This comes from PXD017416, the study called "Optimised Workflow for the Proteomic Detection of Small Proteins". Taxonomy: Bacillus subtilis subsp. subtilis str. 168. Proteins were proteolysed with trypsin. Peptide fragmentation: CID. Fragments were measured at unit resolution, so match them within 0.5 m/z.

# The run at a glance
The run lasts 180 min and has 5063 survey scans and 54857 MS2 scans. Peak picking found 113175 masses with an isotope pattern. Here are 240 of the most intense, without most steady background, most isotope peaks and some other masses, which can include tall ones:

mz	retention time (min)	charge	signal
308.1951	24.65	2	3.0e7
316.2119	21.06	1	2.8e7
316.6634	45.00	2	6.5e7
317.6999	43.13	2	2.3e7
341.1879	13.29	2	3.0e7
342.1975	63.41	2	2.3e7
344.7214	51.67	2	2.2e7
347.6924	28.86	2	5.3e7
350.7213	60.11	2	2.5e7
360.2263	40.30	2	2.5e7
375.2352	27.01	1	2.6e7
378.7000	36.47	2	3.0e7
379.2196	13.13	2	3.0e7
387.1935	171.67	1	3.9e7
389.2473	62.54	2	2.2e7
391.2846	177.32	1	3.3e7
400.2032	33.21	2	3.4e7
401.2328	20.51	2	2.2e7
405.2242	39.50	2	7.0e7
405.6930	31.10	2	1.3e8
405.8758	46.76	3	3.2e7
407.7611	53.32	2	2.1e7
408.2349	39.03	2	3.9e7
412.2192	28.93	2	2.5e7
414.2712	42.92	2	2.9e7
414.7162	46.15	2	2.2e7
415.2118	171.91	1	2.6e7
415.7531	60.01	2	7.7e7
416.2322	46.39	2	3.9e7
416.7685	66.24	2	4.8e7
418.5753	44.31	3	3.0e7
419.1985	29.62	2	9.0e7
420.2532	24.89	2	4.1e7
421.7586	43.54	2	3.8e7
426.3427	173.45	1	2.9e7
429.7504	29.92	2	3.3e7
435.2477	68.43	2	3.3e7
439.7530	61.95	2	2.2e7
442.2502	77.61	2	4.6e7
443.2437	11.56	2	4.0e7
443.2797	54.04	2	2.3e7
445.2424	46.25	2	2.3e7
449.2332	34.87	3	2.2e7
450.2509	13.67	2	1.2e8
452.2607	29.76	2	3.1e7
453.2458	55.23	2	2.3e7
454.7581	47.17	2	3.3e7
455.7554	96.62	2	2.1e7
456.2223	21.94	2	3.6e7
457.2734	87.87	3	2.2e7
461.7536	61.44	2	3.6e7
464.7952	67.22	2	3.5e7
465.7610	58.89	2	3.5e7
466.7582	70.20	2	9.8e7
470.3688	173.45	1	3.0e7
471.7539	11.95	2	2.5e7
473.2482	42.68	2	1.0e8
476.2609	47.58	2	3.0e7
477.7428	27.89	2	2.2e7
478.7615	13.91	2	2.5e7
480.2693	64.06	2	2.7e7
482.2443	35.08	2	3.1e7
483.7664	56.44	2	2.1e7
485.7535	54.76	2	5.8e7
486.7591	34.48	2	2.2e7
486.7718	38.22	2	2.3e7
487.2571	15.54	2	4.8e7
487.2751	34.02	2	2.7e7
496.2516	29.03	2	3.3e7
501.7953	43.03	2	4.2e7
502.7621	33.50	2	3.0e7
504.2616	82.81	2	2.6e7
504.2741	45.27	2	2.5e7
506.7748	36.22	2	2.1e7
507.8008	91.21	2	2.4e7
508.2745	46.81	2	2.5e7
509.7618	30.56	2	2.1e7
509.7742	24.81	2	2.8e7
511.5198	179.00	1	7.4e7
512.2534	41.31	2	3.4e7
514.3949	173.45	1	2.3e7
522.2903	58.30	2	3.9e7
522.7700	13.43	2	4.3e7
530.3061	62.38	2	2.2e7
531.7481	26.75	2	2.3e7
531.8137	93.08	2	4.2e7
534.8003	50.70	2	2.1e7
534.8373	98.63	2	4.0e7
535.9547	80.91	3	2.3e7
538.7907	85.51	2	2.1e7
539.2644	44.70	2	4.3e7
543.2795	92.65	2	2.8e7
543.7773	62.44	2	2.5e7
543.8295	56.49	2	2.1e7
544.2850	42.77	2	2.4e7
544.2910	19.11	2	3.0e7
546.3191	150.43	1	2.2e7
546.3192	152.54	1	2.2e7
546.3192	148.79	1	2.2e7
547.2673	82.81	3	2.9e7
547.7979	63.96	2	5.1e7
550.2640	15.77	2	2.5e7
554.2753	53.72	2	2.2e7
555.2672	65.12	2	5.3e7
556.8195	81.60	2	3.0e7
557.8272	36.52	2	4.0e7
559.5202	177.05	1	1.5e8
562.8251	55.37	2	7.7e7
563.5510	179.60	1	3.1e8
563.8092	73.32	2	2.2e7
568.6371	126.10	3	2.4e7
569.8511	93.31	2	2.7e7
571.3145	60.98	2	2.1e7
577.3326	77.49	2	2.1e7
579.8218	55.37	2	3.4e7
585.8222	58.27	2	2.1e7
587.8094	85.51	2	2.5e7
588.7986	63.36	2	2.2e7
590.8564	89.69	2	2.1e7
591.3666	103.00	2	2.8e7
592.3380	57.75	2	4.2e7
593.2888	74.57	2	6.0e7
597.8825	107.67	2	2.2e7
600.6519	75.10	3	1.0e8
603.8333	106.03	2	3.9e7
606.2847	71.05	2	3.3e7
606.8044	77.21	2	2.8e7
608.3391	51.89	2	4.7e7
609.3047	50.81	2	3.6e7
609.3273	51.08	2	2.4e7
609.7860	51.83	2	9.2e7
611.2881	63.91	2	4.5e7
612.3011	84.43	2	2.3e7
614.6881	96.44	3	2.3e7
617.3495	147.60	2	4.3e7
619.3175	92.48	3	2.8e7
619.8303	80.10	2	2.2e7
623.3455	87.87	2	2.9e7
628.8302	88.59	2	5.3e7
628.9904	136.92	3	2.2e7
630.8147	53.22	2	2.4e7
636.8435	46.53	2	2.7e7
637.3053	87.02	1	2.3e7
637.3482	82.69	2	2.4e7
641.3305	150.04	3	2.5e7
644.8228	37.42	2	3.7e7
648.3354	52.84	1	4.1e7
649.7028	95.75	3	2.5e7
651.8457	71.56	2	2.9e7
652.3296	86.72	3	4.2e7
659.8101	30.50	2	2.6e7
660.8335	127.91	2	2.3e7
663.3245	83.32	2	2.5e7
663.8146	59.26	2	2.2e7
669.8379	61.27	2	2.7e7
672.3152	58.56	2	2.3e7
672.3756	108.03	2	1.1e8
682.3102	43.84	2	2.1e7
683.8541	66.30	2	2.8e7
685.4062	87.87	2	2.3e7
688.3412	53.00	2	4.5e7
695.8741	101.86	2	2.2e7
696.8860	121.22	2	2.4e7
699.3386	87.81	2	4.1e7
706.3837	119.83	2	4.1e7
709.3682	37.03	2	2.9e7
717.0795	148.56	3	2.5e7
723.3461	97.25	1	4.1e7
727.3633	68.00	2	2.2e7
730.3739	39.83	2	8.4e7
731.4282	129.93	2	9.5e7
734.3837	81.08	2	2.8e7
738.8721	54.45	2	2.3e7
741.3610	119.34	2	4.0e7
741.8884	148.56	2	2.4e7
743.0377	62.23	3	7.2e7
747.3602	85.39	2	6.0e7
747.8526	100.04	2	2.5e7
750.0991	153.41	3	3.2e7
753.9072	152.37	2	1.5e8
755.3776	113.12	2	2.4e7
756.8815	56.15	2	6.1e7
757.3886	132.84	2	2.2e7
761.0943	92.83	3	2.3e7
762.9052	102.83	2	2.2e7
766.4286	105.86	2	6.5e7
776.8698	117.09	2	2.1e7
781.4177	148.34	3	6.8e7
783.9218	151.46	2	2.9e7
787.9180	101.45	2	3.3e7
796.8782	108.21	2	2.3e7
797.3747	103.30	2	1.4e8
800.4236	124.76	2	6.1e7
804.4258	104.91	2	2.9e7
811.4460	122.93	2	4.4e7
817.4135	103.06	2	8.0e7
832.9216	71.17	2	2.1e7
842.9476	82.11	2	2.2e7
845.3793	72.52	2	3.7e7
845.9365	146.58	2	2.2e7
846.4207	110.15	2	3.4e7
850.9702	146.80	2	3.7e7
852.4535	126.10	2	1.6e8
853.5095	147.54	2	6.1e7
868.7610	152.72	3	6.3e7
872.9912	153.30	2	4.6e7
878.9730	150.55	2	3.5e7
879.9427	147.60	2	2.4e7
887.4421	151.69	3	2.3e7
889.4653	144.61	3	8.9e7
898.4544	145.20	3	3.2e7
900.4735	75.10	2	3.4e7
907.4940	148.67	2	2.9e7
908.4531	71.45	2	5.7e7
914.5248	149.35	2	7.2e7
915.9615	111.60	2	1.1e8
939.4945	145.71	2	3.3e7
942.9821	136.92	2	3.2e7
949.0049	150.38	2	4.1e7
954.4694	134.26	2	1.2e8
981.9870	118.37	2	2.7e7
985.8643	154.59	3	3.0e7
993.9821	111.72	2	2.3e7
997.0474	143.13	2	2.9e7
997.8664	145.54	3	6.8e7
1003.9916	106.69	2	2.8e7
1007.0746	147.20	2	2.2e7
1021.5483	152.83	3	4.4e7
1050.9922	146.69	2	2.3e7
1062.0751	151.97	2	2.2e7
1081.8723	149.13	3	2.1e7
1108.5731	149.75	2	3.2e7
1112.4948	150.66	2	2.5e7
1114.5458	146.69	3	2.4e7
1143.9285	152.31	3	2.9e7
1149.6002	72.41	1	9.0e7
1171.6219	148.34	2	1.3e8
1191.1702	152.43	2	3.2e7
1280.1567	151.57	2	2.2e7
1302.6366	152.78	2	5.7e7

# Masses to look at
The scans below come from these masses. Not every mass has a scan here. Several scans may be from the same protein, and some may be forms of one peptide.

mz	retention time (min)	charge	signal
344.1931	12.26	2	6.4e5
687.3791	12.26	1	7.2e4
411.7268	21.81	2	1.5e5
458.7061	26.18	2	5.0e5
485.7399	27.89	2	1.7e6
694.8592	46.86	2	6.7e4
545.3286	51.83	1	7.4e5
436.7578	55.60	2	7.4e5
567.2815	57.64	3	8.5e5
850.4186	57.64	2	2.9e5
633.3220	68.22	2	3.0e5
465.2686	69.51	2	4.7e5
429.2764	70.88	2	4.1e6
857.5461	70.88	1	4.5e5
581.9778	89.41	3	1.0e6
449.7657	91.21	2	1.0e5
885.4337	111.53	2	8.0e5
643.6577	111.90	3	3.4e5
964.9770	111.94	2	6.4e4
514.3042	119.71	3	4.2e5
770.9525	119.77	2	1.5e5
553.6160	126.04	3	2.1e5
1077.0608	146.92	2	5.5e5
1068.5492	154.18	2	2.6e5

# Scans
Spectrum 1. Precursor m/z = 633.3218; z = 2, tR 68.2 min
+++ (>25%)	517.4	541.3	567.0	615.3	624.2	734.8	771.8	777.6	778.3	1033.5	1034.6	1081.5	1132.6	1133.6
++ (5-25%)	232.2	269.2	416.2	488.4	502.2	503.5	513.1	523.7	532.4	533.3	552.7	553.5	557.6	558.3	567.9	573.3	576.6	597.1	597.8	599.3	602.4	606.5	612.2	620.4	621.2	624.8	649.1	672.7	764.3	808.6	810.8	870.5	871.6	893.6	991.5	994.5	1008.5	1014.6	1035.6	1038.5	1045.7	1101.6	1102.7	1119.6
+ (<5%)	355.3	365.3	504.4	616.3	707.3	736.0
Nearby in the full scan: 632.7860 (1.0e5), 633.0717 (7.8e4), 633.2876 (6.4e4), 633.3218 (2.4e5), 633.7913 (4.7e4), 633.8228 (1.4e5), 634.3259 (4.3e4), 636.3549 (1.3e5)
Best candidate: AISTDEFNLQK (secure, 99%)
Source protein: Glycerol-3-phosphate cytidylyltransferase (tagD, P27623)
Explained peaks: 355.3 b4-H2O | 488.4 b5 | 502.2 y4 | 532.4 y9-H2O++ | 541.3 y9++ | 597.8 y10++ | 599.3 b6-H2O | 624.2 prec-H2O++ | 764.3 b7 | 778.3 y6 | 893.6 y7 | 991.5 b9 | 994.5 y8 | 1081.5 y9 | 1101.6 b10-H2O | 1119.6 b10

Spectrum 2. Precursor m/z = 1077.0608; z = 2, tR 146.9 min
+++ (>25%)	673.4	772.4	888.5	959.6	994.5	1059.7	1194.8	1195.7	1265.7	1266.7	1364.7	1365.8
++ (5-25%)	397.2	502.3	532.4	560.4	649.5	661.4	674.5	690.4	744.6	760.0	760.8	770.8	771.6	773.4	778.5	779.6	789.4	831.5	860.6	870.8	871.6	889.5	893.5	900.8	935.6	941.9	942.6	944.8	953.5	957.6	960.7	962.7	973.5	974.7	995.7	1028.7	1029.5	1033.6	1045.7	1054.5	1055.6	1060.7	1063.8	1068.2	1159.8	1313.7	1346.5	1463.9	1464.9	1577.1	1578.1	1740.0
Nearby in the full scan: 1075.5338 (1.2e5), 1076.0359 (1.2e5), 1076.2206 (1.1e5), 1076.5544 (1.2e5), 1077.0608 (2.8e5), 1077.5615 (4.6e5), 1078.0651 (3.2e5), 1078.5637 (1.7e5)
Against scan 1, the neutral mass is about 887.48 Da heavier. Recurring here: that scan's y4, y6, y7 and y8.
Best candidate: QLGDYLVVAISTDEFNLQK (secure, 99%)
Source protein: Glycerol-3-phosphate cytidylyltransferase (tagD, P27623)
Explained peaks: 397.2 b4-NH3 | 502.3 y4 | 532.4 y9-H2O++ | 560.4 b5-NH3 | 649.5 y5 | 673.4 b6-NH3 | 674.5 b6-NH3 iso1 | 690.4 b6 | 771.6 b7-H2O | 772.4 b7-NH3 | 773.4 b7-NH3 iso1 | 778.5 y6 | 779.6 y6 iso1 | 789.4 b7 | 860.6 a8 | 870.8 y15++ | 871.6 b8-NH3 | 888.5 b8 | 889.5 b8 iso1 | 893.5 y7 | 942.6 b9-NH3 | 959.6 b9 | 960.7 b9 iso1 | 994.5 y8 | 995.7 y8 iso1 | 1068.2 prec-H2O++ | 1159.8 b11 | 1194.8 y10 | 1195.7 y10 iso1 | 1265.7 y11 | 1266.7 y11 iso1 | 1364.7 y12 | 1365.8 y12 iso1 | 1463.9 y13 | 1464.9 y13 iso1 | 1577.1 y14 | 1578.1 y14 iso1 | 1740.0 y15

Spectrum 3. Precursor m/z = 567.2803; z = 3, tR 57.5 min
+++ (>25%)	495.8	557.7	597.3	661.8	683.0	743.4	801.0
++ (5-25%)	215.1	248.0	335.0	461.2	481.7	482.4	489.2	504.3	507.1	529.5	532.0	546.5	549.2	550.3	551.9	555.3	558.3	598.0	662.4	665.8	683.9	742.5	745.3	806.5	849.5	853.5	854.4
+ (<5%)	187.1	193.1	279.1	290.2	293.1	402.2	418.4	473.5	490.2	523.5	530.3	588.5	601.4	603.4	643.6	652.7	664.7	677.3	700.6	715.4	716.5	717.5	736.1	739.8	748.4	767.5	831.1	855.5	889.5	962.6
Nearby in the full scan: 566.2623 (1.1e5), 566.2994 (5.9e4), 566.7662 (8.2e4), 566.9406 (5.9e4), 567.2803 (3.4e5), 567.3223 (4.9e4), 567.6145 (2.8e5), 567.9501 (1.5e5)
Best candidate: VDYEGEPLSHSTPIR (probable, 90%)
Source protein: Agmatinase (speB, P70999)
Explained peaks: 187.1 a2 | 215.1 b2 | 489.2 b4-H2O | 495.8 b9++ | 504.3 y9++ | 507.1 b4 | 597.3 y11++ | 661.8 y12++ | 743.4 y13++ | 801.0 y14++

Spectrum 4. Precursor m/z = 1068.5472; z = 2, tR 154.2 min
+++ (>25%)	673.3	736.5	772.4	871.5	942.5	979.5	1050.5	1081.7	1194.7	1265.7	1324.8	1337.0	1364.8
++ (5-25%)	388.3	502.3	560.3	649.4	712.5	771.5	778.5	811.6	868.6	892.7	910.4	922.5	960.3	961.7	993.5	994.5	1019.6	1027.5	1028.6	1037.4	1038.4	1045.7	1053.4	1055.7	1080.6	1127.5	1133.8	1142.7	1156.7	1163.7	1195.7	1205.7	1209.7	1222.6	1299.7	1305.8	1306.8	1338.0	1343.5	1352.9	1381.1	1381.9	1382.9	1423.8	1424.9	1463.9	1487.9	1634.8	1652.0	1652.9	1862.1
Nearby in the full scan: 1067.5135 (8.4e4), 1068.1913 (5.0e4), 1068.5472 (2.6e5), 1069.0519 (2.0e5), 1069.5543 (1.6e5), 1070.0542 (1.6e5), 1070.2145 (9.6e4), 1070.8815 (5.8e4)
Compared with scan 2, the neutral mass is about 17.03 Da lighter. The peaks in common include that scan's y4, y5, y6, y8, y10, y11, y12 and y13. Shifted by that mass: that scan's b6 to 673.3, b7 to 772.4, b8 to 871.5, b9 to 942.5, b11 to 1142.7.
Best candidate: [-17.0265]-QLGDYLVVAISTDEFNLQK (secure, 99%)
Source protein: Glycerol-3-phosphate cytidylyltransferase (tagD, P27623)
Explained peaks: 388.3 y3 | 502.3 y4 | 560.3 b5 | 649.4 y5 | 673.3 b6 | 772.4 b7 | 778.5 y6 | 871.5 b8 | 942.5 b9 | 994.5 y8 | 1055.7 b10 | 1081.7 y9 | 1142.7 b11 | 1194.7 y10 | 1195.7 y10 iso1 | 1265.7 y11 | 1364.8 y12 | 1463.9 y13 | 1487.9 b14 | 1634.8 b15 | 1862.1 b17

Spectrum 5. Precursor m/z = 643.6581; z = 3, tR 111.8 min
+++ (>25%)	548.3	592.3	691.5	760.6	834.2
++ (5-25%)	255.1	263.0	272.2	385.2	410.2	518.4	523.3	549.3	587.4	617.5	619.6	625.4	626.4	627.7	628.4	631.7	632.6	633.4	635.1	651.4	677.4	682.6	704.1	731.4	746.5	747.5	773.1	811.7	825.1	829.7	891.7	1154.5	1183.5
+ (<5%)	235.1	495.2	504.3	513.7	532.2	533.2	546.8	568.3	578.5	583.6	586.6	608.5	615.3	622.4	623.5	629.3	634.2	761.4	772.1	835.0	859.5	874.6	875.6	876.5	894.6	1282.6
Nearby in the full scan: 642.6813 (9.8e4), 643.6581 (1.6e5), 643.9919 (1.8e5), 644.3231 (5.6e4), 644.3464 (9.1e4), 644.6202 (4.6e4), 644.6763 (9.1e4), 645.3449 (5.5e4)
Best candidate: FDFLKDQC[+57.0215]EVVYLPR (secure, 99%)
Source protein: Glycerol-3-phosphate cytidylyltransferase (tagD, P27623)
Explained peaks: 235.1 a2 | 255.1 y2-NH3 | 263.0 b2 | 272.2 y2 | 385.2 y3 | 410.2 b3 | 495.2 a4 | 518.4 y8++ | 523.3 b4 | 548.3 y4 | 549.3 y4 iso1 | 592.3 b9++ | 651.4 b5 | 691.5 b11++ | 704.1 y11++ | 746.5 y6 | 747.5 y6 iso1 | 760.6 y12++ | 773.1 b12++ | 834.2 y13++ | 875.6 y7 | 891.7 y14++ | 894.6 b7 | 1183.5 b9 | 1282.6 b10

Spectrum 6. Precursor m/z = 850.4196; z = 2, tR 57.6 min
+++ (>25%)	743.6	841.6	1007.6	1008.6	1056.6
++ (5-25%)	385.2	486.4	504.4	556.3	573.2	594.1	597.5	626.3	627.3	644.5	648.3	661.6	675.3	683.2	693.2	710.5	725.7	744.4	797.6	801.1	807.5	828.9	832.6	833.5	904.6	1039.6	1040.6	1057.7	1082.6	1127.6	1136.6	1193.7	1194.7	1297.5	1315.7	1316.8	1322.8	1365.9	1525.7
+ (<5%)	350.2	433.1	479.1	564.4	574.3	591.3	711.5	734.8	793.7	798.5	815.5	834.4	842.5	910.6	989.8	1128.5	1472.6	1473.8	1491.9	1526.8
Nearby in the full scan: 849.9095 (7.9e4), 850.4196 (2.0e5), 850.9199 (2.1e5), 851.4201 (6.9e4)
The same neutral mass as scan 3, at another charge and at about the same time. Recurring here: that scan's y9++, y11++, y13++ and y14++.
Best candidate: VDYEGEPLSHSTPIR (secure, 99%)
Source protein: Agmatinase (speB, P70999)
Explained peaks: 350.2 a3 | 385.2 y3 | 479.1 a4 | 486.4 y4 | 504.4 y9++ | 556.3 y5-NH3 | 573.2 y5 | 574.3 y5 iso1 | 597.5 y11++ | 675.3 b6-H2O | 693.2 b6 | 710.5 y6 | 711.5 y6 iso1 | 743.6 y13++ | 797.6 y7 | 798.5 y7 iso1 | 801.1 y14++ | 841.6 prec-H2O++ | 910.6 y8 | 1007.6 y9 | 1008.6 y9 iso1 | 1127.6 b10 | 1128.5 b10 iso1 | 1136.6 y10 | 1193.7 y11 | 1194.7 y11 iso1 | 1297.5 b12-H2O | 1315.7 b12 | 1316.8 b12 iso1 | 1322.8 y12 | 1525.7 b14 | 1526.8 b14 iso1

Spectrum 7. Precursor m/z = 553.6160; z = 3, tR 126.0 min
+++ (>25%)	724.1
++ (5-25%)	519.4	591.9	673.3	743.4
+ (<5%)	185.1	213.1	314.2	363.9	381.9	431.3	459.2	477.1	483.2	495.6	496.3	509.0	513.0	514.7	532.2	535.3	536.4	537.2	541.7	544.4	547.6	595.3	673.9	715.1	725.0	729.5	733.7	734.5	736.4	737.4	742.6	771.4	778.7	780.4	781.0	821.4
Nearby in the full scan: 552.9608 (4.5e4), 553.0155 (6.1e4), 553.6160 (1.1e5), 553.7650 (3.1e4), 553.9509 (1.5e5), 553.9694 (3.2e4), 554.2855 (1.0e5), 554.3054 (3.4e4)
Best candidate: VITYGTFDLLHWGH (secure, 99%)
Source protein: Glycerol-3-phosphate cytidylyltransferase (tagD, P27623)
Explained peaks: 185.1 a2 | 381.9 y6++ | 536.4 y4 | 591.9 y10++ | 673.3 y11++ | 724.1 y12++ or b12++ | 743.4 b13-H2O++

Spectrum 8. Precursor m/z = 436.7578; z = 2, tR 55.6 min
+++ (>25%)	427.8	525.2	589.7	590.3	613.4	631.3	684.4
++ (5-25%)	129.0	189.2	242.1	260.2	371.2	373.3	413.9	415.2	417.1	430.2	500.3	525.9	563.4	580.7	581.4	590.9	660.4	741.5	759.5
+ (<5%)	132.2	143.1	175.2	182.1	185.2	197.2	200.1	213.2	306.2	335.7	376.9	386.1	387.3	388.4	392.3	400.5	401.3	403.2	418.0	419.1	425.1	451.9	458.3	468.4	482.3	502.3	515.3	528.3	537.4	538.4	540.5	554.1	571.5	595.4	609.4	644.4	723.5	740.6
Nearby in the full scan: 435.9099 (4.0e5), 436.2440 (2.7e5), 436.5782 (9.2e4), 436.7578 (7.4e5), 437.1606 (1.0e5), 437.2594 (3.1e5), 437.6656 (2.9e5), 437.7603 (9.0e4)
Best candidate: IKEEIAGL (secure, 99%)
Source protein: Glycerol-3-phosphate cytidylyltransferase (tagD, P27623)
Explained peaks: 132.2 y1 | 189.2 y2 | 242.1 b2 or y3-H2O | 260.2 y3 | 371.2 b3 | 373.3 y4 | 427.8 prec-H2O++ | 482.3 b4-H2O | 500.3 b4 | 502.3 y5 | 595.4 b5-H2O | 613.4 b5 | 631.3 y6 | 684.4 b6 | 741.5 b7 | 759.5 y7

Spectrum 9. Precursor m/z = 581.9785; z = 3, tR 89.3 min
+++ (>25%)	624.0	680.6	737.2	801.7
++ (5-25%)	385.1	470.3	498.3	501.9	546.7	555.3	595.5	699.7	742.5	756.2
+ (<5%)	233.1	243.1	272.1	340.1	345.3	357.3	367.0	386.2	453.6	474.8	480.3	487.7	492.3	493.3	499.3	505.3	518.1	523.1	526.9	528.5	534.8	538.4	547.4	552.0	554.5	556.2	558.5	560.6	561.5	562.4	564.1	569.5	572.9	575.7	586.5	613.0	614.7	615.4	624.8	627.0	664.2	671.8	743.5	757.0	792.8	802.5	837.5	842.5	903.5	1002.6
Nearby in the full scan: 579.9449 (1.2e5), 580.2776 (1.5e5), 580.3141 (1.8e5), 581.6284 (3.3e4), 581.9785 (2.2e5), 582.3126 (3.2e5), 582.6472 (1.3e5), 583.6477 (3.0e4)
Best candidate: AAELIGPHNVYSFGIR (secure, 99%)
Source protein: Agmatinase (speB, P70999)
Explained peaks: 272.1 b3 | 385.1 b4 | 492.3 y4 | 498.3 b5 | 499.3 b5 iso1 | 501.9 b10++ | 546.7 y9++ | 555.3 b6 | 556.2 b6 iso1 | 595.5 y10++ | 624.0 y11++ | 680.6 y12++ | 737.2 y13++ | 742.5 y6 | 743.5 y6 iso1 | 801.7 y14++

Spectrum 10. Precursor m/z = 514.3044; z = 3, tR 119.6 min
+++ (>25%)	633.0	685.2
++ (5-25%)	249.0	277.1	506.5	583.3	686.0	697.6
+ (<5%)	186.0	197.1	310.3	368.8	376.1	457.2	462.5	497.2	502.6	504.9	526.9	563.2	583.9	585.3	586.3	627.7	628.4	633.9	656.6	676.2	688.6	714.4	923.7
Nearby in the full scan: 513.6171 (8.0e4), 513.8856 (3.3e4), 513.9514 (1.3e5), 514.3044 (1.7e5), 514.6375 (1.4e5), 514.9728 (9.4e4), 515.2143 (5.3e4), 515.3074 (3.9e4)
Best candidate: FEVLEPLKEVLPK (secure, 99%)
Source protein: Agmatinase (speB, P70999)
Explained peaks: 249.0 a2 | 277.1 b2 | 376.1 b3 | 462.5 y8++ | 583.3 y10++ | 633.0 y11++ | 688.6 y12-H2O++ | 697.6 y12++ | 923.7 y8

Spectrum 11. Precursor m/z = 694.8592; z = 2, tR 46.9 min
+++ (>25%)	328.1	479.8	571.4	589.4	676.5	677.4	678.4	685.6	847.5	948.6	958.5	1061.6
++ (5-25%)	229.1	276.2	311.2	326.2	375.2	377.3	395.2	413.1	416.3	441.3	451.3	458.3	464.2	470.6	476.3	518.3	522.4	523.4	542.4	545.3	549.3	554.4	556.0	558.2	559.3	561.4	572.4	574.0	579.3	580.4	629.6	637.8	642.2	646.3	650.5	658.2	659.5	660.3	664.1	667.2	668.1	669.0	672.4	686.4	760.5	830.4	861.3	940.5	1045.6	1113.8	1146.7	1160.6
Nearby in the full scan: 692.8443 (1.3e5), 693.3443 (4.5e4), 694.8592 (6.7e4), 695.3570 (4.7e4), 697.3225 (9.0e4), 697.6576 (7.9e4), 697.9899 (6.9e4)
Best candidate: EITSPGGTTEAGLR (favoured, 80%)
Source protein: Pyrroline-5-carboxylate reductase 2 (proI, P54552), if the peptide is right
Explained peaks: 326.2 b3-H2O | 413.1 b4-H2O | 416.3 y4 | 470.6 y10-H2O++ | 479.8 y10++ | 545.3 y5 | 574.0 y12++ | 642.2 b7 | 646.3 y6 | 685.6 prec-H2O++ | 861.3 y9 | 940.5 y10-H2O | 958.5 y10 | 1045.6 y11 | 1146.7 y12

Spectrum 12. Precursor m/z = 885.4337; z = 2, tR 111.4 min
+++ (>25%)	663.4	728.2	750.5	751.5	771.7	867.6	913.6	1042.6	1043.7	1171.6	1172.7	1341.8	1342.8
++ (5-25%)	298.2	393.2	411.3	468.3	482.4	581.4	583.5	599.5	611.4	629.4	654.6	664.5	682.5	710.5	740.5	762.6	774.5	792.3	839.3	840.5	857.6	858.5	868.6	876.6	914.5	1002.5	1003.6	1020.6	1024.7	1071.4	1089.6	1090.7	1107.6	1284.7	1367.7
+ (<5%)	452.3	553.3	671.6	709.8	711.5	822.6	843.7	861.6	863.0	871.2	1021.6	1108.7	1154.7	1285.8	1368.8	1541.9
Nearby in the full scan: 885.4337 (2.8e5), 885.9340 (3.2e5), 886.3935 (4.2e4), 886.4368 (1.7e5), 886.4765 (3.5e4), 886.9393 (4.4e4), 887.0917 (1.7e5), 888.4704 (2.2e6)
Best candidate: EVSIGLEEYSPYLDR (secure, 99%)
Source protein: Agmatinase (speB, P70999)
Explained peaks: 298.2 b3-H2O | 411.3 b4-H2O | 468.3 b5-H2O | 581.4 b6-H2O | 599.5 b6 | 663.4 y5 | 664.5 y5 iso1 | 671.6 y11++ | 710.5 b7-H2O | 728.2 y12++ | 750.5 y6 | 751.5 y6 iso1 | 771.7 y13++ | 857.6 b8 | 858.5 b8 iso1 | 876.6 prec-H2O++ | 913.6 y7 | 914.5 y7 iso1 | 1002.5 b9-H2O | 1003.6 b9-H2O iso1 | 1020.6 b9 | 1021.6 b9 iso1 | 1024.7 y8-H2O | 1042.6 y8 | 1043.7 y8 iso1 | 1089.6 b10-H2O | 1090.7 b10-H2O iso1 | 1107.6 b10 | 1108.7 b10 iso1 | 1171.6 y9 | 1172.7 y9 iso1 | 1284.7 y10 | 1285.8 y10 iso1 | 1341.8 y11 | 1342.8 y11 iso1 | 1367.7 b12 | 1368.8 b12 iso1 | 1541.9 y13

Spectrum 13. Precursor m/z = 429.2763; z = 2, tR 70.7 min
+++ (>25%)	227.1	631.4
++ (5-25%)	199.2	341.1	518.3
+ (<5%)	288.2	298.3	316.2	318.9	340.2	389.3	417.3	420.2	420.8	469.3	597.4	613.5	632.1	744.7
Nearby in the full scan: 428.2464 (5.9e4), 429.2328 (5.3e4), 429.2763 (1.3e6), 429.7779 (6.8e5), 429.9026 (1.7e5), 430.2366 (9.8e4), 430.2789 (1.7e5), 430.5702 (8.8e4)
Best candidate: LILETIR (secure, 99%)
Source protein: Glycerol-3-phosphate cytidylyltransferase (tagD, P27623)
Explained peaks: 199.2 a2 | 227.1 b2 | 288.2 y2 | 316.2 y5++ | 340.2 b3 | 389.3 y3 | 420.2 prec-H2O++ | 469.3 b4 | 518.3 y4 | 631.4 y5 | 744.7 y6

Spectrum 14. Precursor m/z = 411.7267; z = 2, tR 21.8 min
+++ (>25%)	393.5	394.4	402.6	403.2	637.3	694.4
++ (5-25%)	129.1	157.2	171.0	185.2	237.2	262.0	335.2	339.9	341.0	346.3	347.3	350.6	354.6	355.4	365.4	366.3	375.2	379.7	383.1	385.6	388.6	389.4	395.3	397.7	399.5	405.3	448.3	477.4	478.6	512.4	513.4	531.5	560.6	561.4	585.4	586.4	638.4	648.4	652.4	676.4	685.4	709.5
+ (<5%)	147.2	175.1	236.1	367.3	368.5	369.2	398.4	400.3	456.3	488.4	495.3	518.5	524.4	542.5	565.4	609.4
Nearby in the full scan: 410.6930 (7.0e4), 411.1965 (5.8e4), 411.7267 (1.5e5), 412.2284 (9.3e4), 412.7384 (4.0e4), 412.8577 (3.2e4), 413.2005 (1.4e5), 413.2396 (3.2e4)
Best candidate: KGFDLSR (secure, 98%)
Source protein: SubC (subC, Q2XP38)
Explained peaks: 157.2 y1-H2O | 175.1 y1 | 262.0 y2 | 375.2 y3 | 402.6 prec-H2O++ | 448.3 b4 | 561.4 b5 | 637.3 y5 | 638.4 y5 iso1 | 648.4 b6 | 676.4 y6-H2O | 694.4 y6

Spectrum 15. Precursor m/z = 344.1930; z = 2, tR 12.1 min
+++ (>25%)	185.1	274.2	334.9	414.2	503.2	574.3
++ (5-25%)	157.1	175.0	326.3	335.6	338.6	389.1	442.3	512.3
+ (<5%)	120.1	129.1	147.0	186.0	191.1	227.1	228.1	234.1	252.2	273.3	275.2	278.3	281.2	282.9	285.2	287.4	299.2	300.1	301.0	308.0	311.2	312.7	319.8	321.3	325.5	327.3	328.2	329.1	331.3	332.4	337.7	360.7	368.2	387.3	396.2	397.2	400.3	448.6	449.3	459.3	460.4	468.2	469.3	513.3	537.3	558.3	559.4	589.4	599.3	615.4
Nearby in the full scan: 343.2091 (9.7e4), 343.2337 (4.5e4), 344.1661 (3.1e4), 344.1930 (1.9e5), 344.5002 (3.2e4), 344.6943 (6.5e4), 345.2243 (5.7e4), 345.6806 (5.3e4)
Best candidate: AGVADVR (probable, 95%)
Source protein: SubC (subC, Q2XP38)
Explained peaks: 129.1 b2 | 157.1 y1-H2O | 175.0 y1 | 228.1 b3 | 274.2 y2 | 299.2 b4 | 334.9 prec-H2O++ | 389.1 y3 | 396.2 b5-H2O | 414.2 b5 | 442.3 y4-H2O | 460.4 y4 | 513.3 b6

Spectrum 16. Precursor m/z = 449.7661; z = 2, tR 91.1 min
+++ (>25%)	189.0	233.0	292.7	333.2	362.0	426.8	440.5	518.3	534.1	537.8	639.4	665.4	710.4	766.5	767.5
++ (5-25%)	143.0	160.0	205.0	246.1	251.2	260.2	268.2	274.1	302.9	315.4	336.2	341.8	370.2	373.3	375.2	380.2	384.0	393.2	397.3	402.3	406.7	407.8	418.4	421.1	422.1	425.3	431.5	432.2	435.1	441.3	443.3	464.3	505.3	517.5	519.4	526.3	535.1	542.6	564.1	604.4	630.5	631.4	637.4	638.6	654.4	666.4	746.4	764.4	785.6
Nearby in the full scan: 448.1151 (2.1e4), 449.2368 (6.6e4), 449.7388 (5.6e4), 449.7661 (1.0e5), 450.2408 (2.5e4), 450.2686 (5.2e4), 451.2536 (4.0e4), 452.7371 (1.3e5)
Best candidate: no confident match

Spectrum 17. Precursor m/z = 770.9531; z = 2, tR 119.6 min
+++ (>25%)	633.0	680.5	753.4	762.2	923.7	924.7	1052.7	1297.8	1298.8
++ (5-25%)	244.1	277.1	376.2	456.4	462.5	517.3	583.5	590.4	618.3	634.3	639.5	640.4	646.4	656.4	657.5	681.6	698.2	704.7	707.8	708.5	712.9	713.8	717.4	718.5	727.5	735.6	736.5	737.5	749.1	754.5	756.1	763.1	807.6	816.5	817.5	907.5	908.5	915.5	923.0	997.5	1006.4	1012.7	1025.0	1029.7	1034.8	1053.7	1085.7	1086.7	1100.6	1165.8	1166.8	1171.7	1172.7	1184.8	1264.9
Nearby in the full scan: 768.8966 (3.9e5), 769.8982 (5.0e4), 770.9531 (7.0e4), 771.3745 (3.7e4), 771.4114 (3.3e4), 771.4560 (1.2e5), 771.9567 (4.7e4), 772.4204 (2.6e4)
The same neutral mass as scan 10, at another charge and at about the same time. Recurring here: that scan's b2, b3, y8, y8++, y10++ and y11++.
Best candidate: FEVLEPLKEVLPK (secure, 99%)
Source protein: Agmatinase (speB, P70999)
Explained peaks: 244.1 y2 | 277.1 b2 | 376.2 b3 | 456.4 y4 | 462.5 y8++ | 583.5 y10++ | 590.4 a5 | 618.3 b5 | 633.0 y11++ | 762.2 prec-H2O++ | 923.7 y8 | 924.7 y8 iso1 | 1034.8 y9-H2O | 1052.7 y9 | 1053.7 y9 iso1 | 1085.7 b9 | 1086.7 b9 iso1 | 1165.8 y10 | 1184.8 b10 | 1264.9 y11 | 1297.8 b11 | 1298.8 b11 iso1

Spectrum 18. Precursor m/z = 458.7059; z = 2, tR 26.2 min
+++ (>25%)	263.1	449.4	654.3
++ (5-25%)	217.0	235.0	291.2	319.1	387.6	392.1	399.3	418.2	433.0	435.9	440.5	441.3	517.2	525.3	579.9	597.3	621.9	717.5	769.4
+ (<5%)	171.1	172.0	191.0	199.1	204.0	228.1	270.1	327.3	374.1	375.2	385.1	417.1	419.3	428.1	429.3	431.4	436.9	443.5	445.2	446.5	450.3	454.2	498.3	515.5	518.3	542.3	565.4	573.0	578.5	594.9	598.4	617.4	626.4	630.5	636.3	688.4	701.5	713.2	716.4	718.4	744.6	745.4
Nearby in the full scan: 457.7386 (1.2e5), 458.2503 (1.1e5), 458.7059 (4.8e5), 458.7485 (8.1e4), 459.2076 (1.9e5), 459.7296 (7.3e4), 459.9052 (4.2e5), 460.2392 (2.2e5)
Best candidate: FDEAYSGK (secure, 99%)
Source protein: Agmatinase (speB, P70999)
Explained peaks: 235.0 a2 | 263.1 b2 | 291.2 y3 | 374.1 b3-H2O | 392.1 b3 | 445.2 b4-H2O | 449.4 prec-H2O++ | 454.2 y4 | 525.3 y5 | 626.4 b5 | 636.3 y6-H2O | 654.3 y6 | 713.2 b6 | 769.4 y7

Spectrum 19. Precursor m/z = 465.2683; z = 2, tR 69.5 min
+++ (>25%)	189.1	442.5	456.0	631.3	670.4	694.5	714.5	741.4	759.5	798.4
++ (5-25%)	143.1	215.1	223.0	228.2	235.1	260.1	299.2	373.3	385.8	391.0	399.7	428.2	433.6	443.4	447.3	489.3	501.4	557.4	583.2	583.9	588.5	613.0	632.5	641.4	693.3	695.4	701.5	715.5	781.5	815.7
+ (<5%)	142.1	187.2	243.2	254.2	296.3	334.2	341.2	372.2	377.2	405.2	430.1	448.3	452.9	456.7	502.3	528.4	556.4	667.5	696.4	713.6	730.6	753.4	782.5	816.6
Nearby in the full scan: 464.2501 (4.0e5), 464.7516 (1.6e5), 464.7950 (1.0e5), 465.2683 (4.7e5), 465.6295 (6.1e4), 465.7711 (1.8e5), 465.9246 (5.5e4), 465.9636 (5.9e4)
Relative to scan 8, the neutral mass is about 57.02 Da heavier. Recurring here: that scan's y2, y3, y4, y6 and y7. Moved by the same mass: scan 8's b3 to 428.2, b5 to 670.4, b6 to 741.4, b7 to 798.4.
Best candidate: [+57.0215]-IKEEIAGL (favoured, 70%)
Source protein: Glycerol-3-phosphate cytidylyltransferase (tagD, P27623), if the peptide is right
Explained peaks: 143.1 a1 | 189.1 y2 | 260.1 y3 | 299.2 b2 | 373.3 y4 | 399.7 b7++ | 428.2 b3 | 456.0 prec-H2O++ | 631.3 y6 | 632.5 y6 iso1 | 670.4 b5 | 741.4 b6 | 759.5 y7 | 781.5 b7-NH3 | 782.5 b7-NH3 iso1 | 798.4 b7

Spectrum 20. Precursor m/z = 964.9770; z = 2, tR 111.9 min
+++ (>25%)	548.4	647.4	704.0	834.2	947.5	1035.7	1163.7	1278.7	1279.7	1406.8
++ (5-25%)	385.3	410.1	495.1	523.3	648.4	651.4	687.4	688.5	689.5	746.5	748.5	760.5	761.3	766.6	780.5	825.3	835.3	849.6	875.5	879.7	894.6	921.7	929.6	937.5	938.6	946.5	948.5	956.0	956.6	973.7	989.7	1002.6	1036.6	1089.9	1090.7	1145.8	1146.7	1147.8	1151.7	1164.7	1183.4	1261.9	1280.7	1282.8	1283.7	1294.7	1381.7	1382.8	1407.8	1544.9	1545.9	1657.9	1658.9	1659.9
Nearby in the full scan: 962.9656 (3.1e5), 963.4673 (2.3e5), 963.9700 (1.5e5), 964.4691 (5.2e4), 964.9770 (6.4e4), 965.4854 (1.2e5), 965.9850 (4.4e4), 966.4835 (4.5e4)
The same neutral mass as scan 5, at another charge and at about the same time. The peaks in common include that scan's b10, y3, y4, y6, y7, y11++, y12++ and y13++.
Best candidate: FDFLKDQC[+57.0215]EVVYLPR (probable, 90%)
Source protein: Glycerol-3-phosphate cytidylyltransferase (tagD, P27623)
Explained peaks: 385.3 y3 | 410.1 b3 | 523.3 b4 | 548.4 y4 | 647.4 y5 | 648.4 y5 iso1 | 651.4 b5 | 704.0 y11++ | 746.5 y6 | 748.5 b6-H2O | 760.5 y12++ | 766.6 b6 | 834.2 y13++ | 875.5 y7 | 894.6 b7 | 956.0 prec-H2O++ | 1035.7 y8 | 1036.6 y8 iso1 | 1145.8 y9-H2O | 1146.7 y9-NH3 | 1147.8 y9-NH3 iso1 | 1163.7 y9 | 1164.7 y9 iso1 | 1278.7 y10 | 1279.7 y10 iso1 | 1282.8 b10 | 1283.7 b10 iso1 | 1381.7 b11 | 1382.8 b11 iso1 | 1406.8 y11 | 1407.8 y11 iso1 | 1544.9 b12 | 1545.9 b12 iso1 | 1657.9 b13 | 1658.9 b13 iso1

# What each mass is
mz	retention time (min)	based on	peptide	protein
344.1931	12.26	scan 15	AGVADVR	subC
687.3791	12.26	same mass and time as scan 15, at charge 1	AGVADVR	subC
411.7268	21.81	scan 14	KGFDLSR	subC
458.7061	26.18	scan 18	FDEAYSGK	speB
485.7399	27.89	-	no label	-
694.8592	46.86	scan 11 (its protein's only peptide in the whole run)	EITSPGGTTEAGLR (uncertain)	proI, if the peptide is right (rests on one peptide)
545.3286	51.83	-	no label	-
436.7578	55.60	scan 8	IKEEIAGL	tagD
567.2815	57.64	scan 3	VDYEGEPLSHSTPIR	speB
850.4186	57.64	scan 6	VDYEGEPLSHSTPIR	speB
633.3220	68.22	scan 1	AISTDEFNLQK	tagD
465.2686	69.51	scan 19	[+57.0215]-IKEEIAGL (uncertain)	tagD, if the peptide is right
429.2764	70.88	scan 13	LILETIR	tagD
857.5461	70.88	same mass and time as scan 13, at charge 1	LILETIR	tagD
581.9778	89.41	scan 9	AAELIGPHNVYSFGIR	speB
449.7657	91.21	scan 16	no label	-
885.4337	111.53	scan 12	EVSIGLEEYSPYLDR	speB
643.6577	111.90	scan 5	FDFLKDQC[+57.0215]EVVYLPR	tagD
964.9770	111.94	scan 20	FDFLKDQC[+57.0215]EVVYLPR	tagD
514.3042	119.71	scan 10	FEVLEPLKEVLPK	speB
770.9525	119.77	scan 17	FEVLEPLKEVLPK	speB
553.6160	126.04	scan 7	VITYGTFDLLHWGH	tagD
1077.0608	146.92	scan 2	QLGDYLVVAISTDEFNLQK	tagD
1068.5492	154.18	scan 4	[-17.0265]-QLGDYLVVAISTDEFNLQK	tagD

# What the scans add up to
- Scans 1, 2, 4, 5, 7, 8, 13 and 20: 6 peptides of Glycerol-3-phosphate cytidylyltransferase (tagD, P27623). These scans cover residues 4-17, 26-44, 57-63, 99-113 and 122-129 of its 129 residues. Scan 19 may belong here too.
- Scans 3, 6, 9, 10, 12, 17 and 18: 5 peptides of Agmatinase (speB, P70999). These scans cover residues 3-10, 50-64, 142-156, 158-173 and 193-205 of its 290 residues.
- Scans 14 and 15: 2 peptides of SubC (subC, Q2XP38). These scans cover residues 2649-2655 and 3442-3448 of its 6359 residues.